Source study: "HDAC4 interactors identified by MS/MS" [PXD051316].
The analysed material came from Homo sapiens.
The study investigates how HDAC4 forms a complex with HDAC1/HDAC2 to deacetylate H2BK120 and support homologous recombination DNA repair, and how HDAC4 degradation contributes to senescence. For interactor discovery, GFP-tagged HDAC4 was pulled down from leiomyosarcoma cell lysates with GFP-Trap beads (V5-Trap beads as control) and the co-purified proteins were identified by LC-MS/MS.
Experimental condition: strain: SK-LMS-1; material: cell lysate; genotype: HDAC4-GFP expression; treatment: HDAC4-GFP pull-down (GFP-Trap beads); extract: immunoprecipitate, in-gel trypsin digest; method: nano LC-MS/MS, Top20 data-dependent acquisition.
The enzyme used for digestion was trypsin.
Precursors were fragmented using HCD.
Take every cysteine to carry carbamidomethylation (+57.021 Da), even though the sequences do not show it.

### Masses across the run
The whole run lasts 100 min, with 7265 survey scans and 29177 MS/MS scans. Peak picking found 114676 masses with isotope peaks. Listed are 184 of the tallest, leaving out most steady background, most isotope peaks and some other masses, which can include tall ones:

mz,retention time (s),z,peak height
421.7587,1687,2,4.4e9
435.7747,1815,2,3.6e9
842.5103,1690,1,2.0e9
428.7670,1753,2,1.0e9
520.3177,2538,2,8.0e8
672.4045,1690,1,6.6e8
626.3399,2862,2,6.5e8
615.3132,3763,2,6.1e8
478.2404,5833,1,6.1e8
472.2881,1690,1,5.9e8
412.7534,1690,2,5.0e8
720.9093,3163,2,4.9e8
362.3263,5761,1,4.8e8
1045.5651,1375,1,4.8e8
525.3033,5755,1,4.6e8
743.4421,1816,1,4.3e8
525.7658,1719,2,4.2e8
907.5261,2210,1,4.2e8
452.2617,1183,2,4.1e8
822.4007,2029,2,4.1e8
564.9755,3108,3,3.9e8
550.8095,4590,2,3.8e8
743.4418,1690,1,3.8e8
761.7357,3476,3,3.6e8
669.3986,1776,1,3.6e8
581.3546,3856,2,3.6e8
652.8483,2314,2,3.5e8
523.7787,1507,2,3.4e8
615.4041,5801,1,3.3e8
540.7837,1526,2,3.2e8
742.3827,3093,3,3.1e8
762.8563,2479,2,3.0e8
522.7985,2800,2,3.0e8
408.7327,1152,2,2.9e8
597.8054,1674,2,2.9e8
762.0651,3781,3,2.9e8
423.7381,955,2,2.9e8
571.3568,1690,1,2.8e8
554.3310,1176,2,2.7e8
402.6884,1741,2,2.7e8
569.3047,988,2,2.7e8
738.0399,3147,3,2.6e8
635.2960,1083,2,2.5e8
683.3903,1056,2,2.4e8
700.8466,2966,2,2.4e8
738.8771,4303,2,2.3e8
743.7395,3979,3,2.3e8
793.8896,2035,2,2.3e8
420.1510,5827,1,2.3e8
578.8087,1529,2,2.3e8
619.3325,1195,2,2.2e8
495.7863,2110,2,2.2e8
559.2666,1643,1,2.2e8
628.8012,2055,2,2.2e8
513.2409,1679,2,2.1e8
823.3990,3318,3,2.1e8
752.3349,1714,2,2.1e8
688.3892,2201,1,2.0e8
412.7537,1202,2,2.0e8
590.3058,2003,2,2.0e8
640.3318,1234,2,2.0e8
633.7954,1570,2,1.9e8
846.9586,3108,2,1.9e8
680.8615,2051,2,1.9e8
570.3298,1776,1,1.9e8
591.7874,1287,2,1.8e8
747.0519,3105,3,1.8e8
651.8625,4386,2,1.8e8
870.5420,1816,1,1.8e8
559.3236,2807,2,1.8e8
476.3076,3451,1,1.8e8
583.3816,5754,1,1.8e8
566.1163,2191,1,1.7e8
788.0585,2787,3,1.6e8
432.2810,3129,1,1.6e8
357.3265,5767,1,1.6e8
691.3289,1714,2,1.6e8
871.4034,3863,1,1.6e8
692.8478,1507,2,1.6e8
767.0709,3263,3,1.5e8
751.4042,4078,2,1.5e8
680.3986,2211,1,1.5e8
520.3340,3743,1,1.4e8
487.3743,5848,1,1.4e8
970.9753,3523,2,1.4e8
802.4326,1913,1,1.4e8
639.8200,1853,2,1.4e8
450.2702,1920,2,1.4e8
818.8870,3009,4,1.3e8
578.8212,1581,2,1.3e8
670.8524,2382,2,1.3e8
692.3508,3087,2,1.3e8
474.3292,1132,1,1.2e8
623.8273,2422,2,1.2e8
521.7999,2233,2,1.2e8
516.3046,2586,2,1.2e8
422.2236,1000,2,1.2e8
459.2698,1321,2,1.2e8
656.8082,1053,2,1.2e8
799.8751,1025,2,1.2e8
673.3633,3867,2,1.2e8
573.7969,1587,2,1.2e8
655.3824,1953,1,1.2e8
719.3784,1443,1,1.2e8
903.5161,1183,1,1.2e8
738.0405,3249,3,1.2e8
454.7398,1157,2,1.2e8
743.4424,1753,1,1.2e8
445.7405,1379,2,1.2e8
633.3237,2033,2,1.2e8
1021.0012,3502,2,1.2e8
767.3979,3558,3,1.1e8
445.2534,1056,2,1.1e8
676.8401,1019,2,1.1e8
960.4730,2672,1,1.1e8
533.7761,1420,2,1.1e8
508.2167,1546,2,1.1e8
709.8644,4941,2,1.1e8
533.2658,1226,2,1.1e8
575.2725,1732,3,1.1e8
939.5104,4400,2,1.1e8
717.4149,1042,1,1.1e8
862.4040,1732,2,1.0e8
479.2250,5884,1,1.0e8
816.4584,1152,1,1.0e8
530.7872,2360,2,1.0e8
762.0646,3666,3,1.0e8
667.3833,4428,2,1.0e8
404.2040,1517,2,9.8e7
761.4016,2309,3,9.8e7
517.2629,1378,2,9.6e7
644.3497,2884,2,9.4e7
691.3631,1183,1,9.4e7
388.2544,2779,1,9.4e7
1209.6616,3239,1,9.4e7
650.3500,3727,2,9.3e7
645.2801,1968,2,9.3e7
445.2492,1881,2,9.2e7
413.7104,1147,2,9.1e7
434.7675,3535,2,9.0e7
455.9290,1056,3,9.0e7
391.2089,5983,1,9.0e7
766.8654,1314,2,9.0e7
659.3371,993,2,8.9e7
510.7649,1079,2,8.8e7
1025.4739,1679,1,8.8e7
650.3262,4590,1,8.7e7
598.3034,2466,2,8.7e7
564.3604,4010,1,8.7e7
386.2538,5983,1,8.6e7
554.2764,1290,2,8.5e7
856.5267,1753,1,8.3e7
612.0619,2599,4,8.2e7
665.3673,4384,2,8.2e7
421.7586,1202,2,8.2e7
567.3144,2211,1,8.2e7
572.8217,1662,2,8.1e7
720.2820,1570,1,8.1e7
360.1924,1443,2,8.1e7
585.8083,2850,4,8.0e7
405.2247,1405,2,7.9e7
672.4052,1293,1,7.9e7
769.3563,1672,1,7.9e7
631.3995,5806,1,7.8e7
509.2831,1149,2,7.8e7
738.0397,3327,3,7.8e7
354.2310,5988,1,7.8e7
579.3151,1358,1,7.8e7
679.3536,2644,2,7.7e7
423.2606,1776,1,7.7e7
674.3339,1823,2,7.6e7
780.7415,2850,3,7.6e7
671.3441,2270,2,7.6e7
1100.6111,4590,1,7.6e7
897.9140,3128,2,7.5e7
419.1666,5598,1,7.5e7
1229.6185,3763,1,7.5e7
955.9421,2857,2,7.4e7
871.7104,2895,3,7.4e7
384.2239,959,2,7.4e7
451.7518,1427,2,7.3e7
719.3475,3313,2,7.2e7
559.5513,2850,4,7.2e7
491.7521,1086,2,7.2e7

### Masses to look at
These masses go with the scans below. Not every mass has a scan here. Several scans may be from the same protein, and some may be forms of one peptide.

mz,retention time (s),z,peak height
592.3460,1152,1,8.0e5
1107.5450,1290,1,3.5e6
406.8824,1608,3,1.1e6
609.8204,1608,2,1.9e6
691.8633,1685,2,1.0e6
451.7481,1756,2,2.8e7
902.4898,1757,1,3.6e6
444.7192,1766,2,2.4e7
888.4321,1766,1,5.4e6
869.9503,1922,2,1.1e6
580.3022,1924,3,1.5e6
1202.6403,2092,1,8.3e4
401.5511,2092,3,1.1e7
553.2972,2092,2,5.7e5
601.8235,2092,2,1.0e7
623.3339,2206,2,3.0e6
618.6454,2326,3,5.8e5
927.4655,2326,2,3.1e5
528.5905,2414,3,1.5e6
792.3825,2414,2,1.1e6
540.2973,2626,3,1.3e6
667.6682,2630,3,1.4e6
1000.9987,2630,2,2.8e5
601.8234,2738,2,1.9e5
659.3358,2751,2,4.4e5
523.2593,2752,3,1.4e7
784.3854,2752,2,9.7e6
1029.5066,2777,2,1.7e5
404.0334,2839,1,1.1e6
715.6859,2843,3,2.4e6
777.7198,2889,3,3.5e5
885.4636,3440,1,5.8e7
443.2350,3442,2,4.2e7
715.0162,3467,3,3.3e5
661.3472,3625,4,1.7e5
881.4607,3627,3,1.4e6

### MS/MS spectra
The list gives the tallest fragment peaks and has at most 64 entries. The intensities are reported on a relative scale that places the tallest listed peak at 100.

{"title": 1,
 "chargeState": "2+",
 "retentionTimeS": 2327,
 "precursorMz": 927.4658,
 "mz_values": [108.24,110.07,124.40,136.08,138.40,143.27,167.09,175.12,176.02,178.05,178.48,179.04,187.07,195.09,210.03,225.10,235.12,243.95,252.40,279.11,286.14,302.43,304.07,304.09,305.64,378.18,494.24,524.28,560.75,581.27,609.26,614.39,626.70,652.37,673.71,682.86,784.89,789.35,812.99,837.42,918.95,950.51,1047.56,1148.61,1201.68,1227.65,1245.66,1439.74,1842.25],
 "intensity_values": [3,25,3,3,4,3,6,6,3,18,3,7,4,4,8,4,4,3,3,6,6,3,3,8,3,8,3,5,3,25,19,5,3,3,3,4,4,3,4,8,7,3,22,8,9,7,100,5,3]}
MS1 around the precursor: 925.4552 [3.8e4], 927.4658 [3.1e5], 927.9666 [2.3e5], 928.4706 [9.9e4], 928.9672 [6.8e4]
Leading candidate: DAVEGHPTPLGGYNLSAR
Match probability: 0.99
From: Histone deacetylase 4 (HDAC4, P56524)
What each peak is:
110.07	imm H
136.08	imm Y
167.09	internal GH-CO
175.12	y1
187.07	b2
195.09	internal GH
235.12	internal HP
286.14	b3
524.28	y10++
581.27	a6
609.26	b6
682.86	y13-H2O++
784.89	y15++
789.35	b8-H2O
837.42	y8
918.95	p-NH3++
950.51	y9
1047.56	y10
1148.61	y11
1227.65	y12-H2O
1245.66	y12
1439.74	y14

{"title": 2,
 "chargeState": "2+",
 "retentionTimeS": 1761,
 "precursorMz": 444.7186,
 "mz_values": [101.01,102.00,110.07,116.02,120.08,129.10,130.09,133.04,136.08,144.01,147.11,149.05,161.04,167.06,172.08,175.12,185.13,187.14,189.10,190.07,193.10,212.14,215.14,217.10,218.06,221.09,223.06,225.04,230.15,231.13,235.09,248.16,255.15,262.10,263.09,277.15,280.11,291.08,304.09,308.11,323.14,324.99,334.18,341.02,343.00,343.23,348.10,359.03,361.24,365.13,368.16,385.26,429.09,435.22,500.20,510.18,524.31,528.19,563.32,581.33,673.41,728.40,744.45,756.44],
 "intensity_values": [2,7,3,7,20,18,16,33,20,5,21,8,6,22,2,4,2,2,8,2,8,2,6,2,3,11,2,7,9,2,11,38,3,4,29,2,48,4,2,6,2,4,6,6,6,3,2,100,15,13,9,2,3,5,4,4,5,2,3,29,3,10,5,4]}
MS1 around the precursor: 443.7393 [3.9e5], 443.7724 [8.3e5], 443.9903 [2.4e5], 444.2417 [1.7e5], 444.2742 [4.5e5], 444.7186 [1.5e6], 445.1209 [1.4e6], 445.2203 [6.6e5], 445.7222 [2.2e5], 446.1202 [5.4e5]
Leading candidate: CFGYLTK
Match probability: 0.99
From: Histone deacetylase 4 (HDAC4, P56524)
What each peak is:
120.08	imm F
129.10	y1-H2O
130.09	y1-NH3
133.04	a1
136.08	imm Y
147.11	y1
187.14	internal LT-CO
193.10	internal GY-CO
215.14	internal LT
221.09	internal GY
230.15	y2-H2O
231.13	y2-NH3
248.16	y2
277.15	internal YL
280.11	a2
308.11	b2
334.18	internal GYL
343.23	y3-H2O
361.24	y3
365.13	b3
368.16	internal FGY
435.22	internal GYLT
500.20	a4
510.18	b4-H2O
524.31	y4
528.19	b4
563.32	y5-H2O
581.33	y5
728.40	y6

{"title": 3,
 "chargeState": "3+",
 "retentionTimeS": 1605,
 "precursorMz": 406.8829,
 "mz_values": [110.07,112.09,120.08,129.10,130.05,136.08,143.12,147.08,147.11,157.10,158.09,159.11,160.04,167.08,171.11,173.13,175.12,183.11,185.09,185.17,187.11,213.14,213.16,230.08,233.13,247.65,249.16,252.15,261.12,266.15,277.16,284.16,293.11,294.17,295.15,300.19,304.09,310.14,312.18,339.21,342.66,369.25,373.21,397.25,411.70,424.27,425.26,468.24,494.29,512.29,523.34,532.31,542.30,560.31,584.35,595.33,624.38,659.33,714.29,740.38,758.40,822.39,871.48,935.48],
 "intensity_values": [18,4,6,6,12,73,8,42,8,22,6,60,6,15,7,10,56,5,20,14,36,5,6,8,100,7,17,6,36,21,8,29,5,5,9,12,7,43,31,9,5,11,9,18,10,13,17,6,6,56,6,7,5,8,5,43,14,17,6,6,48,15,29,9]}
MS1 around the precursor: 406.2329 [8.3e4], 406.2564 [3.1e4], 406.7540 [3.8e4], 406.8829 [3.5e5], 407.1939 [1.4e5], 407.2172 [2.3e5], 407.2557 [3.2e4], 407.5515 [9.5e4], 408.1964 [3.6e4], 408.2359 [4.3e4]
Leading candidate: PSVLYM(+15.99)SLHR
Match probability: 0.99
From: Histone deacetylase 4 (HDAC4, P56524)
What each peak is:
110.07	imm H
112.09	imm R-NH3
136.08	imm Y
157.10	a2
158.09	y1-NH3
159.11	internal SV-CO
167.08	b2-H2O
175.12	y1
185.09	b2
185.17	internal VL-CO
187.11	internal SV
213.14	y3++
213.16	internal VL
247.65	y4-H2O++
249.16	internal LY-CO
266.15	b3-H2O
277.16	internal LY
284.16	b3
294.17	y2-H2O
295.15	y2-NH3
300.19	internal SVL
312.18	y2
369.25	a4
397.25	b4
411.70	y6++
425.26	y3
468.24	y7++
494.29	y4-H2O
512.29	y4
532.31	a5
542.30	b5-H2O
560.31	b5
595.33	y5-CH4SO
659.33	y5
758.40	y6-CH4SO
822.39	y6
871.48	y7-CH4SO
935.48	y7

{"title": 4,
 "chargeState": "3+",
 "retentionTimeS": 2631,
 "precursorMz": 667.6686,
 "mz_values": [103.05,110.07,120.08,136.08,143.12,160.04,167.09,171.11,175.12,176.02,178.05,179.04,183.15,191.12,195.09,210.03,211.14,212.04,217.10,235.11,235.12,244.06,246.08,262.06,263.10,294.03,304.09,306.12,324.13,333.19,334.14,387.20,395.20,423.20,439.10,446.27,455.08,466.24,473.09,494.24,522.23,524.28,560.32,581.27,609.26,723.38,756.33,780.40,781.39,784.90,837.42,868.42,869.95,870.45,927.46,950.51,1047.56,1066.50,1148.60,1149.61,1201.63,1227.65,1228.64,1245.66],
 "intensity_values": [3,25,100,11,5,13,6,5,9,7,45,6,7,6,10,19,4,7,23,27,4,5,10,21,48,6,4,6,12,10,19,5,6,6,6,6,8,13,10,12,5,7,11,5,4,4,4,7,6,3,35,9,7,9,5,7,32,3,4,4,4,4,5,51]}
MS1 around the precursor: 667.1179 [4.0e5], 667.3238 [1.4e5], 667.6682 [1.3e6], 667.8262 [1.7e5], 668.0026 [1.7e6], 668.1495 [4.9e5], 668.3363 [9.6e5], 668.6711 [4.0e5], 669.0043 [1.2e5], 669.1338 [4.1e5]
Relative to scan 1, this peptide measures about 147.07 Da heavier. The peaks in common include scan 1's y1, y8, y9, y10, y10++, y11, y12 and y15++. Shifted by that mass: that scan's b2 to 334.14 (b3 here), b6 to 756.33 (b7 here).
Leading candidate: FDAVEGHPTPLGGYNLSAR
Match probability: 0.99
From: Histone deacetylase 4 (HDAC4, P56524)
What each peak is:
110.07	imm H
120.08	imm F
136.08	imm Y
143.12	internal AV-CO
167.09	internal GH-CO
171.11	internal AV
175.12	y1
183.15	internal PL-CO
195.09	internal GH
211.14	internal PL
235.11	a2
235.12	internal HP
263.10	b2
306.12	internal EGH-H2O
324.13	internal EGH
333.19	y3
334.14	b3
423.20	internal VEGH
446.27	y4
524.28	y10++
560.32	y5
723.38	y6
756.33	b7
780.40	y7
784.90	y15++
837.42	y8
869.95	y17++
870.45	y17++ isotope
927.46	y18++
950.51	y9
1047.56	y10
1148.60	y11
1149.61	y11 isotope
1227.65	y12-H2O
1228.64	y12-NH3
1245.66	y12

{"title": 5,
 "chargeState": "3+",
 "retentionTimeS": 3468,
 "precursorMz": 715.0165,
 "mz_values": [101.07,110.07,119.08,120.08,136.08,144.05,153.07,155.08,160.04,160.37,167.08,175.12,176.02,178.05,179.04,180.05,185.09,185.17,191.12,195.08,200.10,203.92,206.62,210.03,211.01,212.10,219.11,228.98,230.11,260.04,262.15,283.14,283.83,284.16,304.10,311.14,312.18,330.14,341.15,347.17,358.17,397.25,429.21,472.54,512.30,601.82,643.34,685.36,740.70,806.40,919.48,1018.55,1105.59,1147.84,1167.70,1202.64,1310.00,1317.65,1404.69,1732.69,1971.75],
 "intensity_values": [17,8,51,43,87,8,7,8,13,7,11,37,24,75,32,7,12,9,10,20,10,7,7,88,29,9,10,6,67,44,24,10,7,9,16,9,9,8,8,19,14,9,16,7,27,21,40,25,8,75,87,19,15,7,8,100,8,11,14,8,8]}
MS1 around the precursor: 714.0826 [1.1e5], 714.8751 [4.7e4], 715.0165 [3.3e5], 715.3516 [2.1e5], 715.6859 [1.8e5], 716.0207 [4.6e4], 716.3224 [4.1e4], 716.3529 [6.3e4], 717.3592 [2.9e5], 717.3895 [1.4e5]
Relative to scan 3, the neutral mass is about 924.40 Da heavier. Recurring here: scan 3's y1, y2 and y4.
Leading candidate: TQQAFYSDPSVLYMSLHR
Match probability: 0.99
From: Histone deacetylase 4 (HDAC4, P56524)
What each peak is:
101.07	imm Q
110.07	imm H
120.08	imm F
136.08	imm Y
167.08	internal PS-H2O
175.12	y1
185.09	internal PS
191.12	internal AF-CO
200.10	internal QA
212.10	b2-H2O
219.11	internal AF
230.11	b2
284.16	internal PSV
312.18	y2
341.15	b3-NH3
347.17	internal QAF
358.17	b3
397.25	internal PSVL
429.21	b4
512.30	y4
601.82	y10++
643.34	y5
806.40	y6
919.48	y7
1018.55	y8
1105.59	y9
1202.64	y10
1317.65	y11
1404.69	y12

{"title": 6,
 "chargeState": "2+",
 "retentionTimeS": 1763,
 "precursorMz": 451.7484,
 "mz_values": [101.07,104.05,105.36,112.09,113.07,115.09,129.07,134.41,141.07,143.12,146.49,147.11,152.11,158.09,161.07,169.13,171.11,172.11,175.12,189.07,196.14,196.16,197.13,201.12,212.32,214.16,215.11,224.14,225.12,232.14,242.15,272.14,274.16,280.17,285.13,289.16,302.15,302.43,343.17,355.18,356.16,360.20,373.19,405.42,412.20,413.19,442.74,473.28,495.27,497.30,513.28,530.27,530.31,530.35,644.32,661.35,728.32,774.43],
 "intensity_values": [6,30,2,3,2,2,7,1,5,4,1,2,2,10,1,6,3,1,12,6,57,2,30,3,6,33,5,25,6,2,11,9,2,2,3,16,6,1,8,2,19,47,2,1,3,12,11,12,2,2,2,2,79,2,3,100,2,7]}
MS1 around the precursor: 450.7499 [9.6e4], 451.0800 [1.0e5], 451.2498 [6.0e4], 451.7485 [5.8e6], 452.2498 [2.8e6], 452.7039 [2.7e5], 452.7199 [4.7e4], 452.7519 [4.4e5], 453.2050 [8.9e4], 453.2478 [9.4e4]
Leading candidate: QLMGLAGGR
Match probability: 0.99
From: Histone deacetylase 4 (HDAC4, P56524)
What each peak is:
101.07	a1
104.05	imm M
112.09	imm R-NH3
129.07	internal AG
143.12	internal GL-CO
158.09	y1-NH3
161.07	internal MG-CO
171.11	internal GL
175.12	y1
189.07	internal MG
214.16	a2
215.11	y2-NH3
224.14	b2-H2O
225.12	b2-NH3
232.14	y2
242.15	b2
272.14	y3-NH3
289.16	y3
302.15	internal LMG
343.17	y4-NH3
355.18	b3-H2O
356.16	b3-NH3
360.20	y4
373.19	b3
412.20	b4-H2O
413.19	b4-NH3
442.74	p-H2O++
473.28	y5
513.28	y6-NH3
530.31	y6
644.32	y7-NH3
661.35	y7
774.43	y8

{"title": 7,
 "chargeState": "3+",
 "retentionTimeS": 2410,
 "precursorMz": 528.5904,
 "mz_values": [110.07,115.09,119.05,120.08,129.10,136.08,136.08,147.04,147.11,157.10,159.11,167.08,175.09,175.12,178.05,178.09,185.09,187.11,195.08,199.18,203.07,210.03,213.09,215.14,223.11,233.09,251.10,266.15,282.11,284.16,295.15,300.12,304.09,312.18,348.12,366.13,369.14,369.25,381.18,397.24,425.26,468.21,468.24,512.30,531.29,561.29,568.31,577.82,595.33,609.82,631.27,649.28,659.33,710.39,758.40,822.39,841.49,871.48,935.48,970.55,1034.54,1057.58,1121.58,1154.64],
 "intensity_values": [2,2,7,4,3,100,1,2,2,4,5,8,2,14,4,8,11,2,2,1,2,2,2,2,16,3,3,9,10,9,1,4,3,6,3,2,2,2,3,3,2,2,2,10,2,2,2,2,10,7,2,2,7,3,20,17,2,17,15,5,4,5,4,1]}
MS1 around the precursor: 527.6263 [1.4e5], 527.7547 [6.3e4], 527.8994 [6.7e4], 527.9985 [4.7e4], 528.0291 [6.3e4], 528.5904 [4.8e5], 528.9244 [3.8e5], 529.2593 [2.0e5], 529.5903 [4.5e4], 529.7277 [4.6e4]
Relative to scan 3, the neutral mass is about 365.12 Da heavier. The peaks in common include that scan's y1, y2, y3, y4, y5, y6, y7 and y7++. Moved by the same mass: that scan's b3 to 649.28 (b6 here).
Leading candidate: YSDPSVLYM(+15.99)SLHR
Match probability: 0.99
From: Histone deacetylase 4 (HDAC4, P56524)
What each peak is:
110.07	imm H
136.08	imm Y
157.10	internal PS-CO
159.11	internal SV-CO
167.08	internal PS-H2O
175.12	y1
185.09	internal PS
187.11	internal SV
203.07	internal SD
213.09	internal DP
223.11	a2
233.09	b2-H2O
251.10	b2
266.15	internal PSV-H2O
282.11	internal SDP-H2O
284.16	internal PSV
295.15	y2-NH3
300.12	internal SDP
312.18	y2
348.12	b3-H2O
366.13	b3
397.24	internal PSVL
425.26	y3
468.24	y7++
512.30	y4
561.29	y9++
577.82	y10-CH4SO++
595.33	y5-CH4SO
609.82	y10++
631.27	b6-H2O
649.28	b6
659.33	y5
758.40	y6-CH4SO
822.39	y6
871.48	y7-CH4SO
935.48	y7
970.55	y8-CH4SO
1034.54	y8
1057.58	y9-CH4SO
1121.58	y9
1154.64	y10-CH4SO

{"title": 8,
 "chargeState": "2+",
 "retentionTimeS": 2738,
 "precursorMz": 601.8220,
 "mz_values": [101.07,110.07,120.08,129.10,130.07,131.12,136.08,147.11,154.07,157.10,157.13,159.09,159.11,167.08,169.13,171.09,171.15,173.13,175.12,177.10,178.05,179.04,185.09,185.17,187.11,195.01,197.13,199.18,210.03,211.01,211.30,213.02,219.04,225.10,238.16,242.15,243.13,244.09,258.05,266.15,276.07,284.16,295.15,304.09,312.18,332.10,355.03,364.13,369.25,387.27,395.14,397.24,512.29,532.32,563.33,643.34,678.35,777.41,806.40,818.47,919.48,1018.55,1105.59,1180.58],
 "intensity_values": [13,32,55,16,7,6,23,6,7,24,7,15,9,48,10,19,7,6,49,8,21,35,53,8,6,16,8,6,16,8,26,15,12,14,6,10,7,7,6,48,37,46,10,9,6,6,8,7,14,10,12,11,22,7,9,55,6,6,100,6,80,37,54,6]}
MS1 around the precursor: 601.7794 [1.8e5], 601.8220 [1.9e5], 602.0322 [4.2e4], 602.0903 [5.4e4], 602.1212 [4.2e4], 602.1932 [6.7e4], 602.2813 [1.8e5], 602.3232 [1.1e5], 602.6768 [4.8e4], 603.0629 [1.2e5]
Compared with scan 3, the neutral mass is about 16.00 Da lighter. The peaks in common include that scan's b2, b3, b4, y1, y2 and y4. Shifted by that mass: that scan's y5 to 643.34, y6 to 806.40, y7 to 919.48.
Leading candidate: PSVLYMSLHR
Match probability: 0.99
From: Histone deacetylase 4 (HDAC4, P56524)
What each peak is:
110.07	imm H
136.08	imm Y
157.10	a2
159.11	internal SV-CO
167.08	b2-H2O
175.12	y1
185.09	b2
187.11	internal SV
266.15	b3-H2O
284.16	b3
295.15	y2-NH3
312.18	y2
369.25	a4
397.24	b4
512.29	y4
643.34	y5
806.40	y6
919.48	y7
1018.55	y8
1105.59	y9

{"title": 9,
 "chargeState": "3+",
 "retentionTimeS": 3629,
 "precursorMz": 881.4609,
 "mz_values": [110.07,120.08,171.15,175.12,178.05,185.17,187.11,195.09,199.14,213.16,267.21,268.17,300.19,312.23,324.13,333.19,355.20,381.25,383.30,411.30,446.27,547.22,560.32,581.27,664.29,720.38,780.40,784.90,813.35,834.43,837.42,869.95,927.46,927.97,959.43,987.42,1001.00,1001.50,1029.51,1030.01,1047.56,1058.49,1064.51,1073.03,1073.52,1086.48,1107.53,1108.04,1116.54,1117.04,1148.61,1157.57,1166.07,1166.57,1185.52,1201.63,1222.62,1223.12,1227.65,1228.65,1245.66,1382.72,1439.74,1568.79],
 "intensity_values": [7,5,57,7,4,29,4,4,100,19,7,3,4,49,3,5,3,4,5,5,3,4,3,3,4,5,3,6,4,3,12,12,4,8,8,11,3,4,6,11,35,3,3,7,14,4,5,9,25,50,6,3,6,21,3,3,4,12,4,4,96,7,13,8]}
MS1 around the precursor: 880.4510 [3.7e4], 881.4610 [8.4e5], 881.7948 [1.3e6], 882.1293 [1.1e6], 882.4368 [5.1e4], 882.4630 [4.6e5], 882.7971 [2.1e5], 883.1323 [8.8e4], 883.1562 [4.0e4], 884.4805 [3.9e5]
Relative to scan 4, the neutral mass is about 641.38 Da heavier. Shared peaks include that scan's y7, y8, y10, y11, y12, y15++, y17++ and y18++.
Leading candidate: VVLVSSGFDAVEGHPTPLGGYNLSAR
Match probability: 0.99
From: Histone deacetylase 4 (HDAC4, P56524)
What each peak is:
110.07	imm H
120.08	imm F
171.15	a2
175.12	y1
185.17	internal VL-CO
187.11	internal VS
195.09	internal GH
199.14	b2
213.16	internal VL
268.17	internal PLG
300.19	internal LVS
312.23	b3
324.13	internal EGH
333.19	y3
383.30	a4
411.30	b4
446.27	y4
560.32	y5
720.38	y14++
780.40	y7
784.90	y15++
834.43	y16++
837.42	y8
869.95	y17++
927.46	y18++
927.97	y18++ isotope
1001.00	y19++
1001.50	y19++ isotope
1029.51	y20++
1030.01	y20++ isotope
1047.56	y10
1064.51	y21-NH3++
1073.03	y21++
1073.52	y21++ isotope
1107.53	y22-H2O++
1108.04	y22-NH3++
1116.54	y22++
1117.04	y22++ isotope
1148.61	y11
1157.57	y23-NH3++
1166.07	y23++
1222.62	y24++
1223.12	y24++ isotope
1227.65	y12-H2O
1228.65	y12-NH3
1245.66	y12
1382.72	y13
1439.74	y14
1568.79	y15

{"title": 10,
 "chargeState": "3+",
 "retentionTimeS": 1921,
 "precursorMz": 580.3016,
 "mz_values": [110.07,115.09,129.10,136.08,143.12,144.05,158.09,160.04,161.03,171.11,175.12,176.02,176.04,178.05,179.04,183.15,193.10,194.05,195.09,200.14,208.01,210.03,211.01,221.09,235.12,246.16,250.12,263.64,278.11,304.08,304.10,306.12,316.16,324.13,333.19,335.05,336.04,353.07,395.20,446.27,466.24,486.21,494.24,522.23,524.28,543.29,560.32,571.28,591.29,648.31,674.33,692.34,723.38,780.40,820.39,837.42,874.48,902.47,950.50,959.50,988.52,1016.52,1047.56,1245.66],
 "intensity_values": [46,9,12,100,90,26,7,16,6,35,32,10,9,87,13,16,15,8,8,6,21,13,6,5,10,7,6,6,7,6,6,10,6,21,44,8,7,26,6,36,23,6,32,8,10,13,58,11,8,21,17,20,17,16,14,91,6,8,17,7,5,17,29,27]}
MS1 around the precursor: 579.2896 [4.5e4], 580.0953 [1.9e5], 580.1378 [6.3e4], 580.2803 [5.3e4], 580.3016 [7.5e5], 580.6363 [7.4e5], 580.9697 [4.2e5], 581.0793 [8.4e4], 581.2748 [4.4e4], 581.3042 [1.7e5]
Against scan 1, this peptide measures about 115.03 Da lighter. Recurring here: that scan's y1, y8, y9, y10, y10++ and y12. Moved by the same mass: scan 1's b6 to 494.24 (b5 here).
Leading candidate: AVEGHPTPLGGYNLSAR
Match probability: 0.99
From: Histone deacetylase 4 (HDAC4, P56524)
What each peak is:
110.07	imm H
136.08	imm Y
143.12	a2
158.09	y1-NH3
171.11	b2
175.12	y1
193.10	internal GY-CO
195.09	internal GH
221.09	internal GY
235.12	internal HP
246.16	y2
250.12	internal YN-CO
278.11	internal YN
306.12	internal EGH-H2O
316.16	y3-NH3
324.13	internal EGH
333.19	y3
395.20	b8++
446.27	y4
466.24	a5
494.24	b5
524.28	y10++
543.29	y5-NH3
560.32	y5
591.29	b6
674.33	b7-H2O
692.34	b7
723.38	y6
780.40	y7
820.39	y8-NH3
837.42	y8
874.48	a9
902.47	b9
950.50	y9
959.50	b10
988.52	a11
1016.52	b11
1047.56	y10
1245.66	y12

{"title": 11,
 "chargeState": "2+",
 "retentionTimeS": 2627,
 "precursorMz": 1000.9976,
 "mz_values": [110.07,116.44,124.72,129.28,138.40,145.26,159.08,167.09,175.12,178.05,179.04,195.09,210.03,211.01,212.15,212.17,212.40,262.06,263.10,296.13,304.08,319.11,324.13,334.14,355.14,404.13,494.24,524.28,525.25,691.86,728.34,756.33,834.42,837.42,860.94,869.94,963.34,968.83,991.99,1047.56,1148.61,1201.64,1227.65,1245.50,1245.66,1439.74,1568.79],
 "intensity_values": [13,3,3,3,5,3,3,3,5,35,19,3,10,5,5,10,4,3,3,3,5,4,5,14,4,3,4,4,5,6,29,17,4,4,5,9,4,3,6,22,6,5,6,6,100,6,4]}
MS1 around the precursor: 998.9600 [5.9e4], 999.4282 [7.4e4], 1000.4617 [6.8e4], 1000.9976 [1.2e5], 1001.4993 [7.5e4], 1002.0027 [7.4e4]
The same neutral mass as scan 4, at another charge and at about the same time. Recurring here: that scan's b7, y1, y8, y10, y10++, y11, y12 and y17++.
Leading candidate: FDAVEGHPTPLGGYNLSAR
Match probability: 0.99
From: Histone deacetylase 4 (HDAC4, P56524)
What each peak is:
110.07	imm H
159.08	internal SA
167.09	internal GH-CO
175.12	y1
195.09	internal GH
263.10	b2
324.13	internal EGH
334.14	b3
524.28	y10++
691.86	y13++
728.34	a7
756.33	b7
834.42	y16++
837.42	y8
860.94	y17-H2O++
869.94	y17++
991.99	p-H2O++
1047.56	y10
1148.61	y11
1227.65	y12-H2O
1245.66	y12
1439.74	y14
1568.79	y15

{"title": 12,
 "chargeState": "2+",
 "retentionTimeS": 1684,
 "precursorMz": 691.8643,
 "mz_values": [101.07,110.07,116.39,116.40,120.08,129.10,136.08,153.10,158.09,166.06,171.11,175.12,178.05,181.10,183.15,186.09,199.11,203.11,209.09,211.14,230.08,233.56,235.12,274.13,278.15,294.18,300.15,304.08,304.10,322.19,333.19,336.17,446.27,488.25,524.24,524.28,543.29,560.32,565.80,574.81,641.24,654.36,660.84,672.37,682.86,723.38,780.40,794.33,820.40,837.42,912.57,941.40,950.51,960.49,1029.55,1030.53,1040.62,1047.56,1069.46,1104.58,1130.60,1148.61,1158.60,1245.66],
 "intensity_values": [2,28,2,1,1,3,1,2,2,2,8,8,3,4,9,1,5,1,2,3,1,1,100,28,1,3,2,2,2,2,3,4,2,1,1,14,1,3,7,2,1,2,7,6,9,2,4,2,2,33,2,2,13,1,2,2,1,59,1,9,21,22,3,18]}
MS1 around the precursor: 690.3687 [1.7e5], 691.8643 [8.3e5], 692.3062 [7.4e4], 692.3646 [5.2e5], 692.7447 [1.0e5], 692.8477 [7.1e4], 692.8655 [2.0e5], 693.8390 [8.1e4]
Relative to scan 10, this peptide measures about 356.17 Da lighter. The peaks in common include that scan's y5, y6, y7, y8, y9, y10, y10++ and y12. Moved by the same mass: scan 10's b6 to 235.12 (b2 here), b7 to 336.17 (b3 here).
Leading candidate: HPTPLGGYNLSAR
Match probability: 0.99
From: Histone deacetylase 4 (HDAC4, P56524)
What each peak is:
110.07	imm H
136.08	imm Y
158.09	y1-NH3
171.11	internal LG
175.12	y1
181.10	internal PT-H2O
183.15	internal PL-CO
199.11	internal PT
211.14	internal PL
235.12	b2
333.19	y3
336.17	b3
446.27	y4
488.25	internal PLGGY
524.28	y10++
543.29	y5-NH3
560.32	y5
565.80	y11-H2O++
574.81	y11++
682.86	p-H2O++
723.38	y6
780.40	y7
820.40	y8-NH3
837.42	y8
950.51	y9
1029.55	y10-H2O
1030.53	y10-NH3
1047.56	y10
1130.60	y11-H2O
1148.61	y11
1245.66	y12

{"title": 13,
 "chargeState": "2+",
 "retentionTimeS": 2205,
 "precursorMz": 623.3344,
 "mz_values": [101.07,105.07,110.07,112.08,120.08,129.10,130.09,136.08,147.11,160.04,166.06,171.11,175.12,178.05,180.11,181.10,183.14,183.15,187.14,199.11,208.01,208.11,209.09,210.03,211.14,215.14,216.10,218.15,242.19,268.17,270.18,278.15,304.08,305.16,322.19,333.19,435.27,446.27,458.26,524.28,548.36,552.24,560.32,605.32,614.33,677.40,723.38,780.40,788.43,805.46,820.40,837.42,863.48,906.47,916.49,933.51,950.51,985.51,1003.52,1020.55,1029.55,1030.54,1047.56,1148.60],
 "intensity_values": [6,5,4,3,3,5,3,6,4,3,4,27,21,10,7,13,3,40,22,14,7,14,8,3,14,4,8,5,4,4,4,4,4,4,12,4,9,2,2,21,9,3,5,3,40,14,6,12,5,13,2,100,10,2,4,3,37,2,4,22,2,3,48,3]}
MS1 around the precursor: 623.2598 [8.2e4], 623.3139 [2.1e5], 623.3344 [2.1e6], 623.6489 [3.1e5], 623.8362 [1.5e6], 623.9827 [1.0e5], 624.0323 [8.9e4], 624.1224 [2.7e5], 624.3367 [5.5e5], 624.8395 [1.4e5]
Relative to scan 12, this peptide measures about 137.06 Da lighter. Shared peaks include scan 12's y5, y6, y7, y8, y9, y10, y10++ and y11. Shifted by that mass: that scan's b3 to 199.11 (b2 here).
Leading candidate: PTPLGGYNLSAR
Match probability: 0.99
From: Histone deacetylase 4 (HDAC4, P56524)
What each peak is:
136.08	imm Y
171.11	a2
175.12	y1
181.10	b2-H2O
183.15	internal PL-CO
199.11	b2
211.14	internal PL
268.17	a3
278.15	b3-H2O
333.19	y3
446.27	y4
524.28	y10++
560.32	y5
614.33	p-H2O++
723.38	y6
780.40	y7
820.40	y8-NH3
837.42	y8
950.51	y9
1029.55	y10-H2O
1030.54	y10-NH3
1047.56	y10
1148.60	y11

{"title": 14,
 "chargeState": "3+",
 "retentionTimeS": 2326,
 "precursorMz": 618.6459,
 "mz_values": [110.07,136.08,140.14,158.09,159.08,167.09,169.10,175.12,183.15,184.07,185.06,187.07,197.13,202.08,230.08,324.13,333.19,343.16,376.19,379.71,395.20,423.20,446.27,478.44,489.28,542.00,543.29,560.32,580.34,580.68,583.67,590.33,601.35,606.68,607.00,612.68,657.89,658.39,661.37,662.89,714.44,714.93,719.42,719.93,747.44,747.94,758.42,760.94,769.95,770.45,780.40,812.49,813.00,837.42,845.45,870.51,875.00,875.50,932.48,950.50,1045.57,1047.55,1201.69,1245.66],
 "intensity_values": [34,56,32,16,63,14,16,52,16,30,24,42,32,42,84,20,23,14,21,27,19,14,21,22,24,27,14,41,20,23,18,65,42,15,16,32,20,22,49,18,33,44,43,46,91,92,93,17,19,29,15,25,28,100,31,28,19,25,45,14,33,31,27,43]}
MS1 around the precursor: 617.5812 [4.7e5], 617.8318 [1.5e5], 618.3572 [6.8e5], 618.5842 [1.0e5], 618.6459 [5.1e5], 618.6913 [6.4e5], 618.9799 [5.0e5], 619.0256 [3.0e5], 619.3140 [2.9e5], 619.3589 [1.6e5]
Same neutral mass as scan 1, in a different charge state and at about the same time. Shared peaks include that scan's b2, y1, y8, y9, y10 and y12.
Leading candidate: DAVEGHPTPLGGYNLSAR
Match probability: 0.99
From: Histone deacetylase 4 (HDAC4, P56524)
What each peak is:
110.07	imm H
136.08	imm Y
158.09	y1-NH3
159.08	a2
175.12	y1
187.07	b2
324.13	internal EGH
333.19	y3
423.20	internal VEGH
446.27	y4
543.29	y5-NH3
560.32	y5
780.40	y7
837.42	y8
950.50	y9
1047.55	y10
1245.66	y12

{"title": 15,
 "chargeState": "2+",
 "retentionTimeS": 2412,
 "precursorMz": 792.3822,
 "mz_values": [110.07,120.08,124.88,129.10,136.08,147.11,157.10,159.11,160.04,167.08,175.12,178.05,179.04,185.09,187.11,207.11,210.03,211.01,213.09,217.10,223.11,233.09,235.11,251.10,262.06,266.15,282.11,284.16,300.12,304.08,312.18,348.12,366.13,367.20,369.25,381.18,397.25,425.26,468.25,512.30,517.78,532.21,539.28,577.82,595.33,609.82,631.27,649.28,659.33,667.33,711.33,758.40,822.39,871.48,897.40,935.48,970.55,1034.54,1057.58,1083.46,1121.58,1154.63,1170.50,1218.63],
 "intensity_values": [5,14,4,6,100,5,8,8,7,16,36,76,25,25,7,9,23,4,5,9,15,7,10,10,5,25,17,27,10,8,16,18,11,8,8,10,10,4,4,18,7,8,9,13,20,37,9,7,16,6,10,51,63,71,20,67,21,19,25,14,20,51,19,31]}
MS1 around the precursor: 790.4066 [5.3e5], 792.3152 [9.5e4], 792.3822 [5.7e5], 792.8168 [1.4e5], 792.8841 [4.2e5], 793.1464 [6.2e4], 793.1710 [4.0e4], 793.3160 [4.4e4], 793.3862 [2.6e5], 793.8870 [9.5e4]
Same neutral mass as scan 7, at another charge and at about the same time. The peaks in common include that scan's y4, y5, y6, y7, y7++, y8, y9 and y10++.
Leading candidate: YSDPSVLYM(+15.99)SLHR
Match probability: 0.99
From: Histone deacetylase 4 (HDAC4, P56524)
What each peak is:
110.07	imm H
136.08	imm Y
157.10	internal PS-CO
159.11	internal SV-CO
167.08	internal PS-H2O
175.12	y1
185.09	internal PS
187.11	internal SV
213.09	internal DP
223.11	a2
233.09	b2-H2O
251.10	b2
266.15	internal PSV-H2O
282.11	internal SDP-H2O
284.16	internal PSV
300.12	internal SDP
312.18	y2
348.12	b3-H2O
366.13	b3
397.25	internal PSVL
425.26	y3
468.25	y7++
512.30	y4
517.78	y8++
532.21	b5-H2O
577.82	y10-CH4SO++
595.33	y5-CH4SO
609.82	y10++
631.27	b6-H2O
649.28	b6
659.33	y5
667.33	y11++
758.40	y6-CH4SO
822.39	y6
871.48	y7-CH4SO
935.48	y7
970.55	y8-CH4SO
1034.54	y8
1057.58	y9-CH4SO
1121.58	y9
1154.63	y10-CH4SO
1218.63	y10

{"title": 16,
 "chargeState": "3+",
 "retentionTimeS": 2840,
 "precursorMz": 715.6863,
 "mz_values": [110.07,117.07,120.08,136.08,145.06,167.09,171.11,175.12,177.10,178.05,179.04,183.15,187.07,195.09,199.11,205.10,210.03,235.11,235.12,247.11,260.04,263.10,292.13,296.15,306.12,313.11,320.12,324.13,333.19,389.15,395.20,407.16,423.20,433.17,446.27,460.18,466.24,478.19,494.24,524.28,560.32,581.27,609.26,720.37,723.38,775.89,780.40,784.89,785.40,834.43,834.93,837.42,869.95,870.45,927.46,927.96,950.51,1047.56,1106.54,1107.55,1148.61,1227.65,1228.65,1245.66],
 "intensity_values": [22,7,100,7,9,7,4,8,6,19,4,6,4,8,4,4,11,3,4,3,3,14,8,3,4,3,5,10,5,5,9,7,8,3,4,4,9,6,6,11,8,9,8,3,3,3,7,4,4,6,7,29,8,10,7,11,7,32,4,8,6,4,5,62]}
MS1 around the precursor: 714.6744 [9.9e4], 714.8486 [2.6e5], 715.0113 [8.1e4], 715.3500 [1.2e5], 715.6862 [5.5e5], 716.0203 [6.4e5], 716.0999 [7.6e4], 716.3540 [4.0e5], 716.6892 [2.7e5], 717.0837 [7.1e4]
Relative to scan 4, this peptide measures about 144.05 Da heavier. Recurring here: that scan's y9, y10, y10++, y11, y12, y15++, y17++ and y18++. Shifted by that mass: scan 4's b2 to 407.16 (b4 here), b3 to 478.19 (b5 here).
Leading candidate: SGFDAVEGHPTPLGGYNLSAR
Match probability: 0.99
From: Histone deacetylase 4 (HDAC4, P56524)
What each peak is:
110.07	imm H
117.07	a2
120.08	imm F
136.08	imm Y
145.06	b2
167.09	internal GH-CO
171.11	internal AV
175.12	y1
177.10	internal GF-CO
187.07	internal DA
195.09	internal GH
199.11	internal PT
205.10	internal GF
235.11	internal FD-CO
235.12	internal HP
263.10	internal FD
292.13	b3
306.12	internal EGH-H2O
320.12	internal GFD
324.13	internal EGH
333.19	y3
389.15	b4-H2O
407.16	b4
423.20	internal VEGH
446.27	y4
460.18	b5-H2O
478.19	b5
524.28	y10++
560.32	y5
720.37	y14++
723.38	y6
775.89	y15-H2O++
780.40	y7
784.89	y15++
785.40	y15++ isotope
834.43	y16++
834.93	y16++ isotope
837.42	y8
869.95	y17++
870.45	y17++ isotope
927.46	y18++
927.96	y18++ isotope
950.51	y9
1047.56	y10
1148.61	y11
1227.65	y12-H2O
1228.65	y12-H2O isotope
1245.66	y12

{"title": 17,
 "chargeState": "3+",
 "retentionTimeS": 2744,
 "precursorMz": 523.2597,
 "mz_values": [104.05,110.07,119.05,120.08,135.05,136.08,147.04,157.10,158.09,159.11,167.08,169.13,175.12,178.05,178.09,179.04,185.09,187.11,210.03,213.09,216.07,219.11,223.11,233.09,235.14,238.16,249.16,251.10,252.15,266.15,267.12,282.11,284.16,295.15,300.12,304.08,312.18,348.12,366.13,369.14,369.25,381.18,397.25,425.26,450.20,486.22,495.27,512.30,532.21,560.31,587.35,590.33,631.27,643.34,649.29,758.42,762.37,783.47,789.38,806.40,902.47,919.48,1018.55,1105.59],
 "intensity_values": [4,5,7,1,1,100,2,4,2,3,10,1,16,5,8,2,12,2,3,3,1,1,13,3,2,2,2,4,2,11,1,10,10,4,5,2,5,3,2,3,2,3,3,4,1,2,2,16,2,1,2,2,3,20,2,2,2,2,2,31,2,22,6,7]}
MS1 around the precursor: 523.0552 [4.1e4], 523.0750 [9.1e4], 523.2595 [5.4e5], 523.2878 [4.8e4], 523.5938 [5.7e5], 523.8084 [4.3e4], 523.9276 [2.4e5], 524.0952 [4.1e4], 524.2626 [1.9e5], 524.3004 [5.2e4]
Against scan 7, this peptide measures about 15.99 Da lighter. Shared peaks include that scan's b2, b3, b6, y1, y2, y3 and y4. Shifted by that mass: that scan's y5 to 643.34, y6 to 806.40, y7 to 919.48, y8 to 1018.55, y9 to 1105.59.
Leading candidate: YSDPSVLYMSLHR
Match probability: 0.99
From: Histone deacetylase 4 (HDAC4, P56524)
What each peak is:
104.05	imm M
110.07	imm H
136.08	imm Y
157.10	internal PS-CO
158.09	y1-NH3
159.11	internal SV-CO
167.08	internal PS-H2O
175.12	y1
185.09	internal PS
187.11	internal SV
213.09	internal DP
223.11	a2
233.09	b2-H2O
251.10	b2
266.15	internal PSV-H2O
282.11	internal SDP-H2O
284.16	internal PSV
295.15	y2-NH3
300.12	internal SDP
312.18	y2
348.12	b3-H2O
366.13	b3
397.25	internal PSVL
425.26	y3
495.27	y4-NH3
512.30	y4
532.21	b5-H2O
560.31	internal PSVLY
631.27	b6-H2O
643.34	y5
649.29	b6
762.37	b7
789.38	y6-NH3
806.40	y6
919.48	y7
1018.55	y8
1105.59	y9

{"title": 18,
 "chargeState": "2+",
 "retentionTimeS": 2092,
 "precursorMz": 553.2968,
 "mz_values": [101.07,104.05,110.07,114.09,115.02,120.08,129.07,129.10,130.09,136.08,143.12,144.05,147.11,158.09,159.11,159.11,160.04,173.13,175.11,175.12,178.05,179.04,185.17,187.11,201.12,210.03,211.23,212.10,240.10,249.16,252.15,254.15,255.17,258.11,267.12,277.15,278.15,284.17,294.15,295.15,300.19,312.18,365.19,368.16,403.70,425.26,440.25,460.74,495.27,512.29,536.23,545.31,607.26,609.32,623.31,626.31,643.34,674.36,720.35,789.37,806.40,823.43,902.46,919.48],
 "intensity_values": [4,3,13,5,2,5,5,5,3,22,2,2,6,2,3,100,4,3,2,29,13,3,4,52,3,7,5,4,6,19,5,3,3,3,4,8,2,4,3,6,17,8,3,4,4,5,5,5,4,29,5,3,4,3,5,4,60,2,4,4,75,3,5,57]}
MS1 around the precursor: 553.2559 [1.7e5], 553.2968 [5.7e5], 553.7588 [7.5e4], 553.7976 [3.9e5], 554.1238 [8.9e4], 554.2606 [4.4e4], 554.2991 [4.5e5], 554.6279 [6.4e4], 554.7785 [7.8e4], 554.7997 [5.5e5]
Against scan 8, this peptide measures about 97.05 Da lighter. Recurring here: that scan's y1, y2, y4, y5, y6 and y7. Moved by the same mass: scan 8's b3 to 187.11 (b2 here), b4 to 300.19 (b3 here).
Leading candidate: SVLYMSLHR
Match probability: 0.99
From: Histone deacetylase 4 (HDAC4, P56524)
What each peak is:
104.05	imm M
110.07	imm H
136.08	imm Y
158.09	y1-NH3
159.11	a2
173.13	internal SL-CO
175.12	y1
187.11	b2
201.12	internal SL
249.16	internal LY-CO
277.15	internal LY
295.15	y2-NH3
300.19	b3
312.18	y2
403.70	y6++
425.26	y3
495.27	y4-NH3
512.29	y4
626.31	y5-NH3
643.34	y5
789.37	y6-NH3
806.40	y6
902.46	y7-NH3
919.48	y7

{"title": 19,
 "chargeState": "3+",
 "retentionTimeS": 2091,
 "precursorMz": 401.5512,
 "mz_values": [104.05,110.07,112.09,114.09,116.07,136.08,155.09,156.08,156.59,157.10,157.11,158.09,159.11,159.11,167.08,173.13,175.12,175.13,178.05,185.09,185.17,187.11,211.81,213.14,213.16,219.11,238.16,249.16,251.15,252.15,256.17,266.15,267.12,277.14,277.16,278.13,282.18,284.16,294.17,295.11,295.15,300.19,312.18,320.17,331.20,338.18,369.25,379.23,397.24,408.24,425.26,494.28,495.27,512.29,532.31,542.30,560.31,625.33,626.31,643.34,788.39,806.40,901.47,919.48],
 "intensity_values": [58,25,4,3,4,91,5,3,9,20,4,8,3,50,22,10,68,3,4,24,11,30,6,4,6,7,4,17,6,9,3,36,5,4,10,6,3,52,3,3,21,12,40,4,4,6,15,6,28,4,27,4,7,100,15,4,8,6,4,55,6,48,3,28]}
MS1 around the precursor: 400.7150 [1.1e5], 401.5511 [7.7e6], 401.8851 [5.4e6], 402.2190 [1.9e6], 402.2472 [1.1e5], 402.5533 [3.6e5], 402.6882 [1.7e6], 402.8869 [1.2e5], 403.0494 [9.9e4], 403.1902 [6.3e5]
The same neutral mass as scan 8, at another charge, but 11 min earlier. The peaks in common include that scan's b3, b4, y1, y2, y4, y5, y6 and y7.
Leading candidate: PSVLYMSLHR
Match probability: 0.99
From: Histone deacetylase 4 (HDAC4, P56524)
What each peak is:
104.05	imm M
110.07	imm H
112.09	imm R-NH3
136.08	imm Y
156.59	y2++
157.10	a2
157.11	y1-H2O
158.09	y1-NH3
159.11	internal SV-CO
167.08	b2-H2O
175.12	y1
185.09	b2
185.17	internal VL-CO
187.11	internal SV
213.14	y3++
213.16	internal VL
249.16	internal LY-CO
251.15	internal LH
256.17	a3
266.15	b3-H2O
267.12	internal YM-CO
277.16	internal LY
282.18	internal SVL-H2O
284.16	b3
294.17	y2-H2O
295.11	internal YM
295.15	y2-NH3
300.19	internal SVL
312.18	y2
320.17	internal SLH-H2O
338.18	internal SLH
369.25	a4
379.23	b4-H2O
397.24	b4
408.24	y3-NH3
425.26	y3
494.28	y4-H2O
495.27	y4-NH3
512.29	y4
532.31	a5
542.30	b5-H2O
560.31	b5
625.33	y5-H2O
626.31	y5-NH3
643.34	y5
788.39	y6-H2O
806.40	y6
901.47	y7-H2O
919.48	y7

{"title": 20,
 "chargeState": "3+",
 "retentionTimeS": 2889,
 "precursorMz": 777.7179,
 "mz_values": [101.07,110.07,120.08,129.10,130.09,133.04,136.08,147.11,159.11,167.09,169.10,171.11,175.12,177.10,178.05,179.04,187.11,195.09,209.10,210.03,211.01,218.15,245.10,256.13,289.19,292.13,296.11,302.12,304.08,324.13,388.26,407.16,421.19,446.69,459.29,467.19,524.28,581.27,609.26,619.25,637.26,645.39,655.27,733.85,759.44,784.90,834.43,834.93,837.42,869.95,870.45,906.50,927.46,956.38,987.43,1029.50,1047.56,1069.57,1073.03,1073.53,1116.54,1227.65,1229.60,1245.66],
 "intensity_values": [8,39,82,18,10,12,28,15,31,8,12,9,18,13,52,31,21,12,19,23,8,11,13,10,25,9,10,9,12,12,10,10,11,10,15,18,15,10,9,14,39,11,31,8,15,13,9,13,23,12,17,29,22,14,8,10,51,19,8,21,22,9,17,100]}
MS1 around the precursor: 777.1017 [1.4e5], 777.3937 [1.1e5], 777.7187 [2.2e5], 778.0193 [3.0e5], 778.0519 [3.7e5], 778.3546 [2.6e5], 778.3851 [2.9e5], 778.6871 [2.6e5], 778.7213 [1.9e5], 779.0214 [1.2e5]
Against scan 16, the neutral mass is about 186.09 Da heavier. Shared peaks include scan 16's y8, y10, y10++, y12, y15++, y16++, y17++ and y18++.
Leading candidate: VSSGFDAVEGHPTPLGGYNLSAR
Match probability: 0.99
From: Histone deacetylase 4 (HDAC4, P56524)
What each peak is:
110.07	imm H
120.08	imm F
136.08	imm Y
159.11	a2
167.09	internal GH-CO
169.10	b2-H2O
171.11	internal AV
175.12	y1
187.11	b2
195.09	internal GH
256.13	b3-H2O
292.13	internal SGF
324.13	internal EGH
407.16	internal SGFD
524.28	y10++
784.90	y15++
834.43	y16++
834.93	y16++ isotope
837.42	y8
869.95	y17++
870.45	y17++ isotope
927.46	y18++
1029.50	y20++
1047.56	y10
1073.03	y21++
1116.54	y22++
1227.65	y12-H2O
1245.66	y12

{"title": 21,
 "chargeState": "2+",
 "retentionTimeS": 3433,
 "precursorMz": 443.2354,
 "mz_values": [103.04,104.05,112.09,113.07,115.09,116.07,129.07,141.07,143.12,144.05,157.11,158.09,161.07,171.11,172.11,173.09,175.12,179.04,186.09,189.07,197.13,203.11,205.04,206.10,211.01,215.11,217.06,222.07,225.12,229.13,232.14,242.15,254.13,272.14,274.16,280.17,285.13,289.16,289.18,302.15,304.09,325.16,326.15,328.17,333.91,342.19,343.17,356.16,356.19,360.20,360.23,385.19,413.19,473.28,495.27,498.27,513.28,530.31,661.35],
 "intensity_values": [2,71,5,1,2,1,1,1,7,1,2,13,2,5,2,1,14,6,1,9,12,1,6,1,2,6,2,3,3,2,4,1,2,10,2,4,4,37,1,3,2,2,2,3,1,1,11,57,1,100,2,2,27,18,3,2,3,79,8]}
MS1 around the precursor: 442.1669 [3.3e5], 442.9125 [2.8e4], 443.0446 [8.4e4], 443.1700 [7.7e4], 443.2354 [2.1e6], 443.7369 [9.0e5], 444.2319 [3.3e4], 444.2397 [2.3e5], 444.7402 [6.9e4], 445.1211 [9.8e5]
Relative to scan 6, the neutral mass is about 17.03 Da lighter. Shared peaks include scan 6's y1, y2, y3, y4, y5, y6 and y7. Moved by the same mass: scan 6's b2 to 225.12, b3 to 356.16.
Leading candidate: (-17.03)-QLMGLAGGR
Match probability: 0.99
From: Histone deacetylase 4 (HDAC4, P56524)
What each peak is:
104.05	imm M
112.09	imm R-NH3
129.07	internal AG
143.12	internal GL-CO
157.11	y1-H2O
158.09	y1-NH3
161.07	internal MG-CO
171.11	internal GL
175.12	y1
186.09	internal AGG
189.07	internal MG
197.13	a2
215.11	y2-NH3
225.12	b2
232.14	y2
242.15	internal GLA
272.14	y3-NH3
289.16	y3
302.15	internal LMG
328.17	a3
342.19	y4-H2O
343.17	y4-NH3
356.16	b3
360.20	y4
385.19	a4
413.19	b4
473.28	y5
513.28	y6-NH3
530.31	y6
661.35	y7

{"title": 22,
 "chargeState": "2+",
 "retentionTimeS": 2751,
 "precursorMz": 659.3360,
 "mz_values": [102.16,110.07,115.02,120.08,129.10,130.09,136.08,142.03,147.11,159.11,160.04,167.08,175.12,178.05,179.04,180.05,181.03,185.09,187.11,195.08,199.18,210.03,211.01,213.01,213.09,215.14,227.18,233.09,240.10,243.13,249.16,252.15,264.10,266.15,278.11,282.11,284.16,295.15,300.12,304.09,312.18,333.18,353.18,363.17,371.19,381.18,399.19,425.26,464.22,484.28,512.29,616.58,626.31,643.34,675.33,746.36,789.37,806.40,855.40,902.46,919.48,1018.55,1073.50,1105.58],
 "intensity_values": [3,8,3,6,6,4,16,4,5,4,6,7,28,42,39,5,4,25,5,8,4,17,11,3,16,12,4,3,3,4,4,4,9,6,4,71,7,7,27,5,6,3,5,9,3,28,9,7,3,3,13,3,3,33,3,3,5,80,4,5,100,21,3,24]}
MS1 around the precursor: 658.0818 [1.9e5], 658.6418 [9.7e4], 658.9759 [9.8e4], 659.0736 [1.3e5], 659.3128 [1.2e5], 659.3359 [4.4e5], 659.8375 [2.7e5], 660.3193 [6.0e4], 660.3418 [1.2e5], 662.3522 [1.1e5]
Against scan 19, the neutral mass is about 115.03 Da heavier. The peaks in common include scan 19's y1, y2, y3, y4, y5, y6 and y7. Moved by the same mass: that scan's b2 to 300.12 (b3 here), b3 to 399.19 (b4 here), b5 to 675.33 (b6 here).
Leading candidate: DPSVLYMSLHR
Match probability: 0.99
From: Histone deacetylase 4 (HDAC4, P56524)
What each peak is:
110.07	imm H
136.08	imm Y
159.11	internal SV-CO
175.12	y1
185.09	a2
187.11	internal SV
195.08	b2-H2O
213.09	b2
266.15	internal PSV-H2O
282.11	b3-H2O
284.16	internal PSV
295.15	y2-NH3
300.12	b3
312.18	y2
371.19	a4
381.18	b4-H2O
399.19	b4
425.26	y3
512.29	y4
626.31	y5-NH3
643.34	y5
675.33	b6
789.37	y6-NH3
806.40	y6
902.46	y7-NH3
919.48	y7
1018.55	y8
1105.58	y9

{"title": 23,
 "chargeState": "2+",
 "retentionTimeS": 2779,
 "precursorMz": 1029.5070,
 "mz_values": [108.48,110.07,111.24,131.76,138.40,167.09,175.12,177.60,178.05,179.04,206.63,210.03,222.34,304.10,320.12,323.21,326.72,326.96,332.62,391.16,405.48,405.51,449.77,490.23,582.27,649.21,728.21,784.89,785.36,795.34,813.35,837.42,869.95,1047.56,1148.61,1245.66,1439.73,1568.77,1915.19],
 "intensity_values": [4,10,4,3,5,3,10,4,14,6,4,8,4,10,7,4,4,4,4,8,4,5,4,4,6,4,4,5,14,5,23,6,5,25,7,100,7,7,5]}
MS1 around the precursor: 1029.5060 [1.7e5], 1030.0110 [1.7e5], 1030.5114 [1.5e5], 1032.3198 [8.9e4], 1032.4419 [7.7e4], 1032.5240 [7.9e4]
Relative to scan 4, this peptide measures about 57.02 Da heavier. Recurring here: scan 4's y1, y8, y10, y11, y12, y15++ and y17++. Moved by the same mass: scan 4's b2 to 320.12 (b3 here), b3 to 391.16 (b4 here), b7 to 813.35 (b8 here).
Leading candidate: GFDAVEGHPTPLGGYNLSAR
Match probability: 0.90
From: Histone deacetylase 4 (HDAC4, P56524)
What each peak is:
110.07	imm H
175.12	y1
320.12	b3
391.16	b4
490.23	b5
784.89	y15++
785.36	a8
795.34	b8-H2O
813.35	b8
837.42	y8
869.95	y17++
1047.56	y10
1148.61	y11
1245.66	y12
1439.73	y14
1568.77	y15

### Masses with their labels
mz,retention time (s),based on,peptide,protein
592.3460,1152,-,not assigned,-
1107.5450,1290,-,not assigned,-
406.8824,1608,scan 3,PSVLYM(+15.99)SLHR,HDAC4
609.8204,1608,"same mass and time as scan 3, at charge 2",PSVLYM(+15.99)SLHR,HDAC4
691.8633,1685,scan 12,HPTPLGGYNLSAR,HDAC4
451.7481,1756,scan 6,QLMGLAGGR,HDAC4
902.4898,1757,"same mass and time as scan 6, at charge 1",QLMGLAGGR,HDAC4
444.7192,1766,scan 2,CFGYLTK,HDAC4
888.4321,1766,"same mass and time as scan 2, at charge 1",CFGYLTK,HDAC4
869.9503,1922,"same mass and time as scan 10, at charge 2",AVEGHPTPLGGYNLSAR,HDAC4
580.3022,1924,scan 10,AVEGHPTPLGGYNLSAR,HDAC4
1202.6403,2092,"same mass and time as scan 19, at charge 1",PSVLYMSLHR,HDAC4
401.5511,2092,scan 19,PSVLYMSLHR,HDAC4
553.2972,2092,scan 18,SVLYMSLHR,HDAC4
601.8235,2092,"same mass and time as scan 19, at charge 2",PSVLYMSLHR,HDAC4
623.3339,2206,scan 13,PTPLGGYNLSAR,HDAC4
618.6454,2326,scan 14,DAVEGHPTPLGGYNLSAR,HDAC4
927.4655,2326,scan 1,DAVEGHPTPLGGYNLSAR,HDAC4
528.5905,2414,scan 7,YSDPSVLYM(+15.99)SLHR,HDAC4
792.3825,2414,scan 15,YSDPSVLYM(+15.99)SLHR,HDAC4
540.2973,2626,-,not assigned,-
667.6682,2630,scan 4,FDAVEGHPTPLGGYNLSAR,HDAC4
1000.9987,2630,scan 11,FDAVEGHPTPLGGYNLSAR,HDAC4
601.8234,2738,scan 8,PSVLYMSLHR,HDAC4
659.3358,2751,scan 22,DPSVLYMSLHR,HDAC4
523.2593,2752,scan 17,YSDPSVLYMSLHR,HDAC4
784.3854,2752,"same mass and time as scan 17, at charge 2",YSDPSVLYMSLHR,HDAC4
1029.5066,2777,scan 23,GFDAVEGHPTPLGGYNLSAR,HDAC4
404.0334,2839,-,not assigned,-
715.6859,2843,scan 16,SGFDAVEGHPTPLGGYNLSAR,HDAC4
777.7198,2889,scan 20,VSSGFDAVEGHPTPLGGYNLSAR,HDAC4
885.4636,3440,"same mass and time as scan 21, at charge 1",(-17.03)-QLMGLAGGR,HDAC4
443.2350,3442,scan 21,(-17.03)-QLMGLAGGR,HDAC4
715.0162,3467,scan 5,TQQAFYSDPSVLYMSLHR,HDAC4
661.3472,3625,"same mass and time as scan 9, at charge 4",VVLVSSGFDAVEGHPTPLGGYNLSAR,HDAC4
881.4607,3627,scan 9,VVLVSSGFDAVEGHPTPLGGYNLSAR,HDAC4

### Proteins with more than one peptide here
- Scans 1, 2, 3, 4, 5, 6, 7, 8, 9, 10, 11, 12, 13, 14, 15, 16, 17, 18, 19, 20, 21, 22 and 23: 16 peptides of Histone deacetylase 4 (HDAC4, P56524). These scans cover residues 847-864 and 926-967 of its 1084 residues.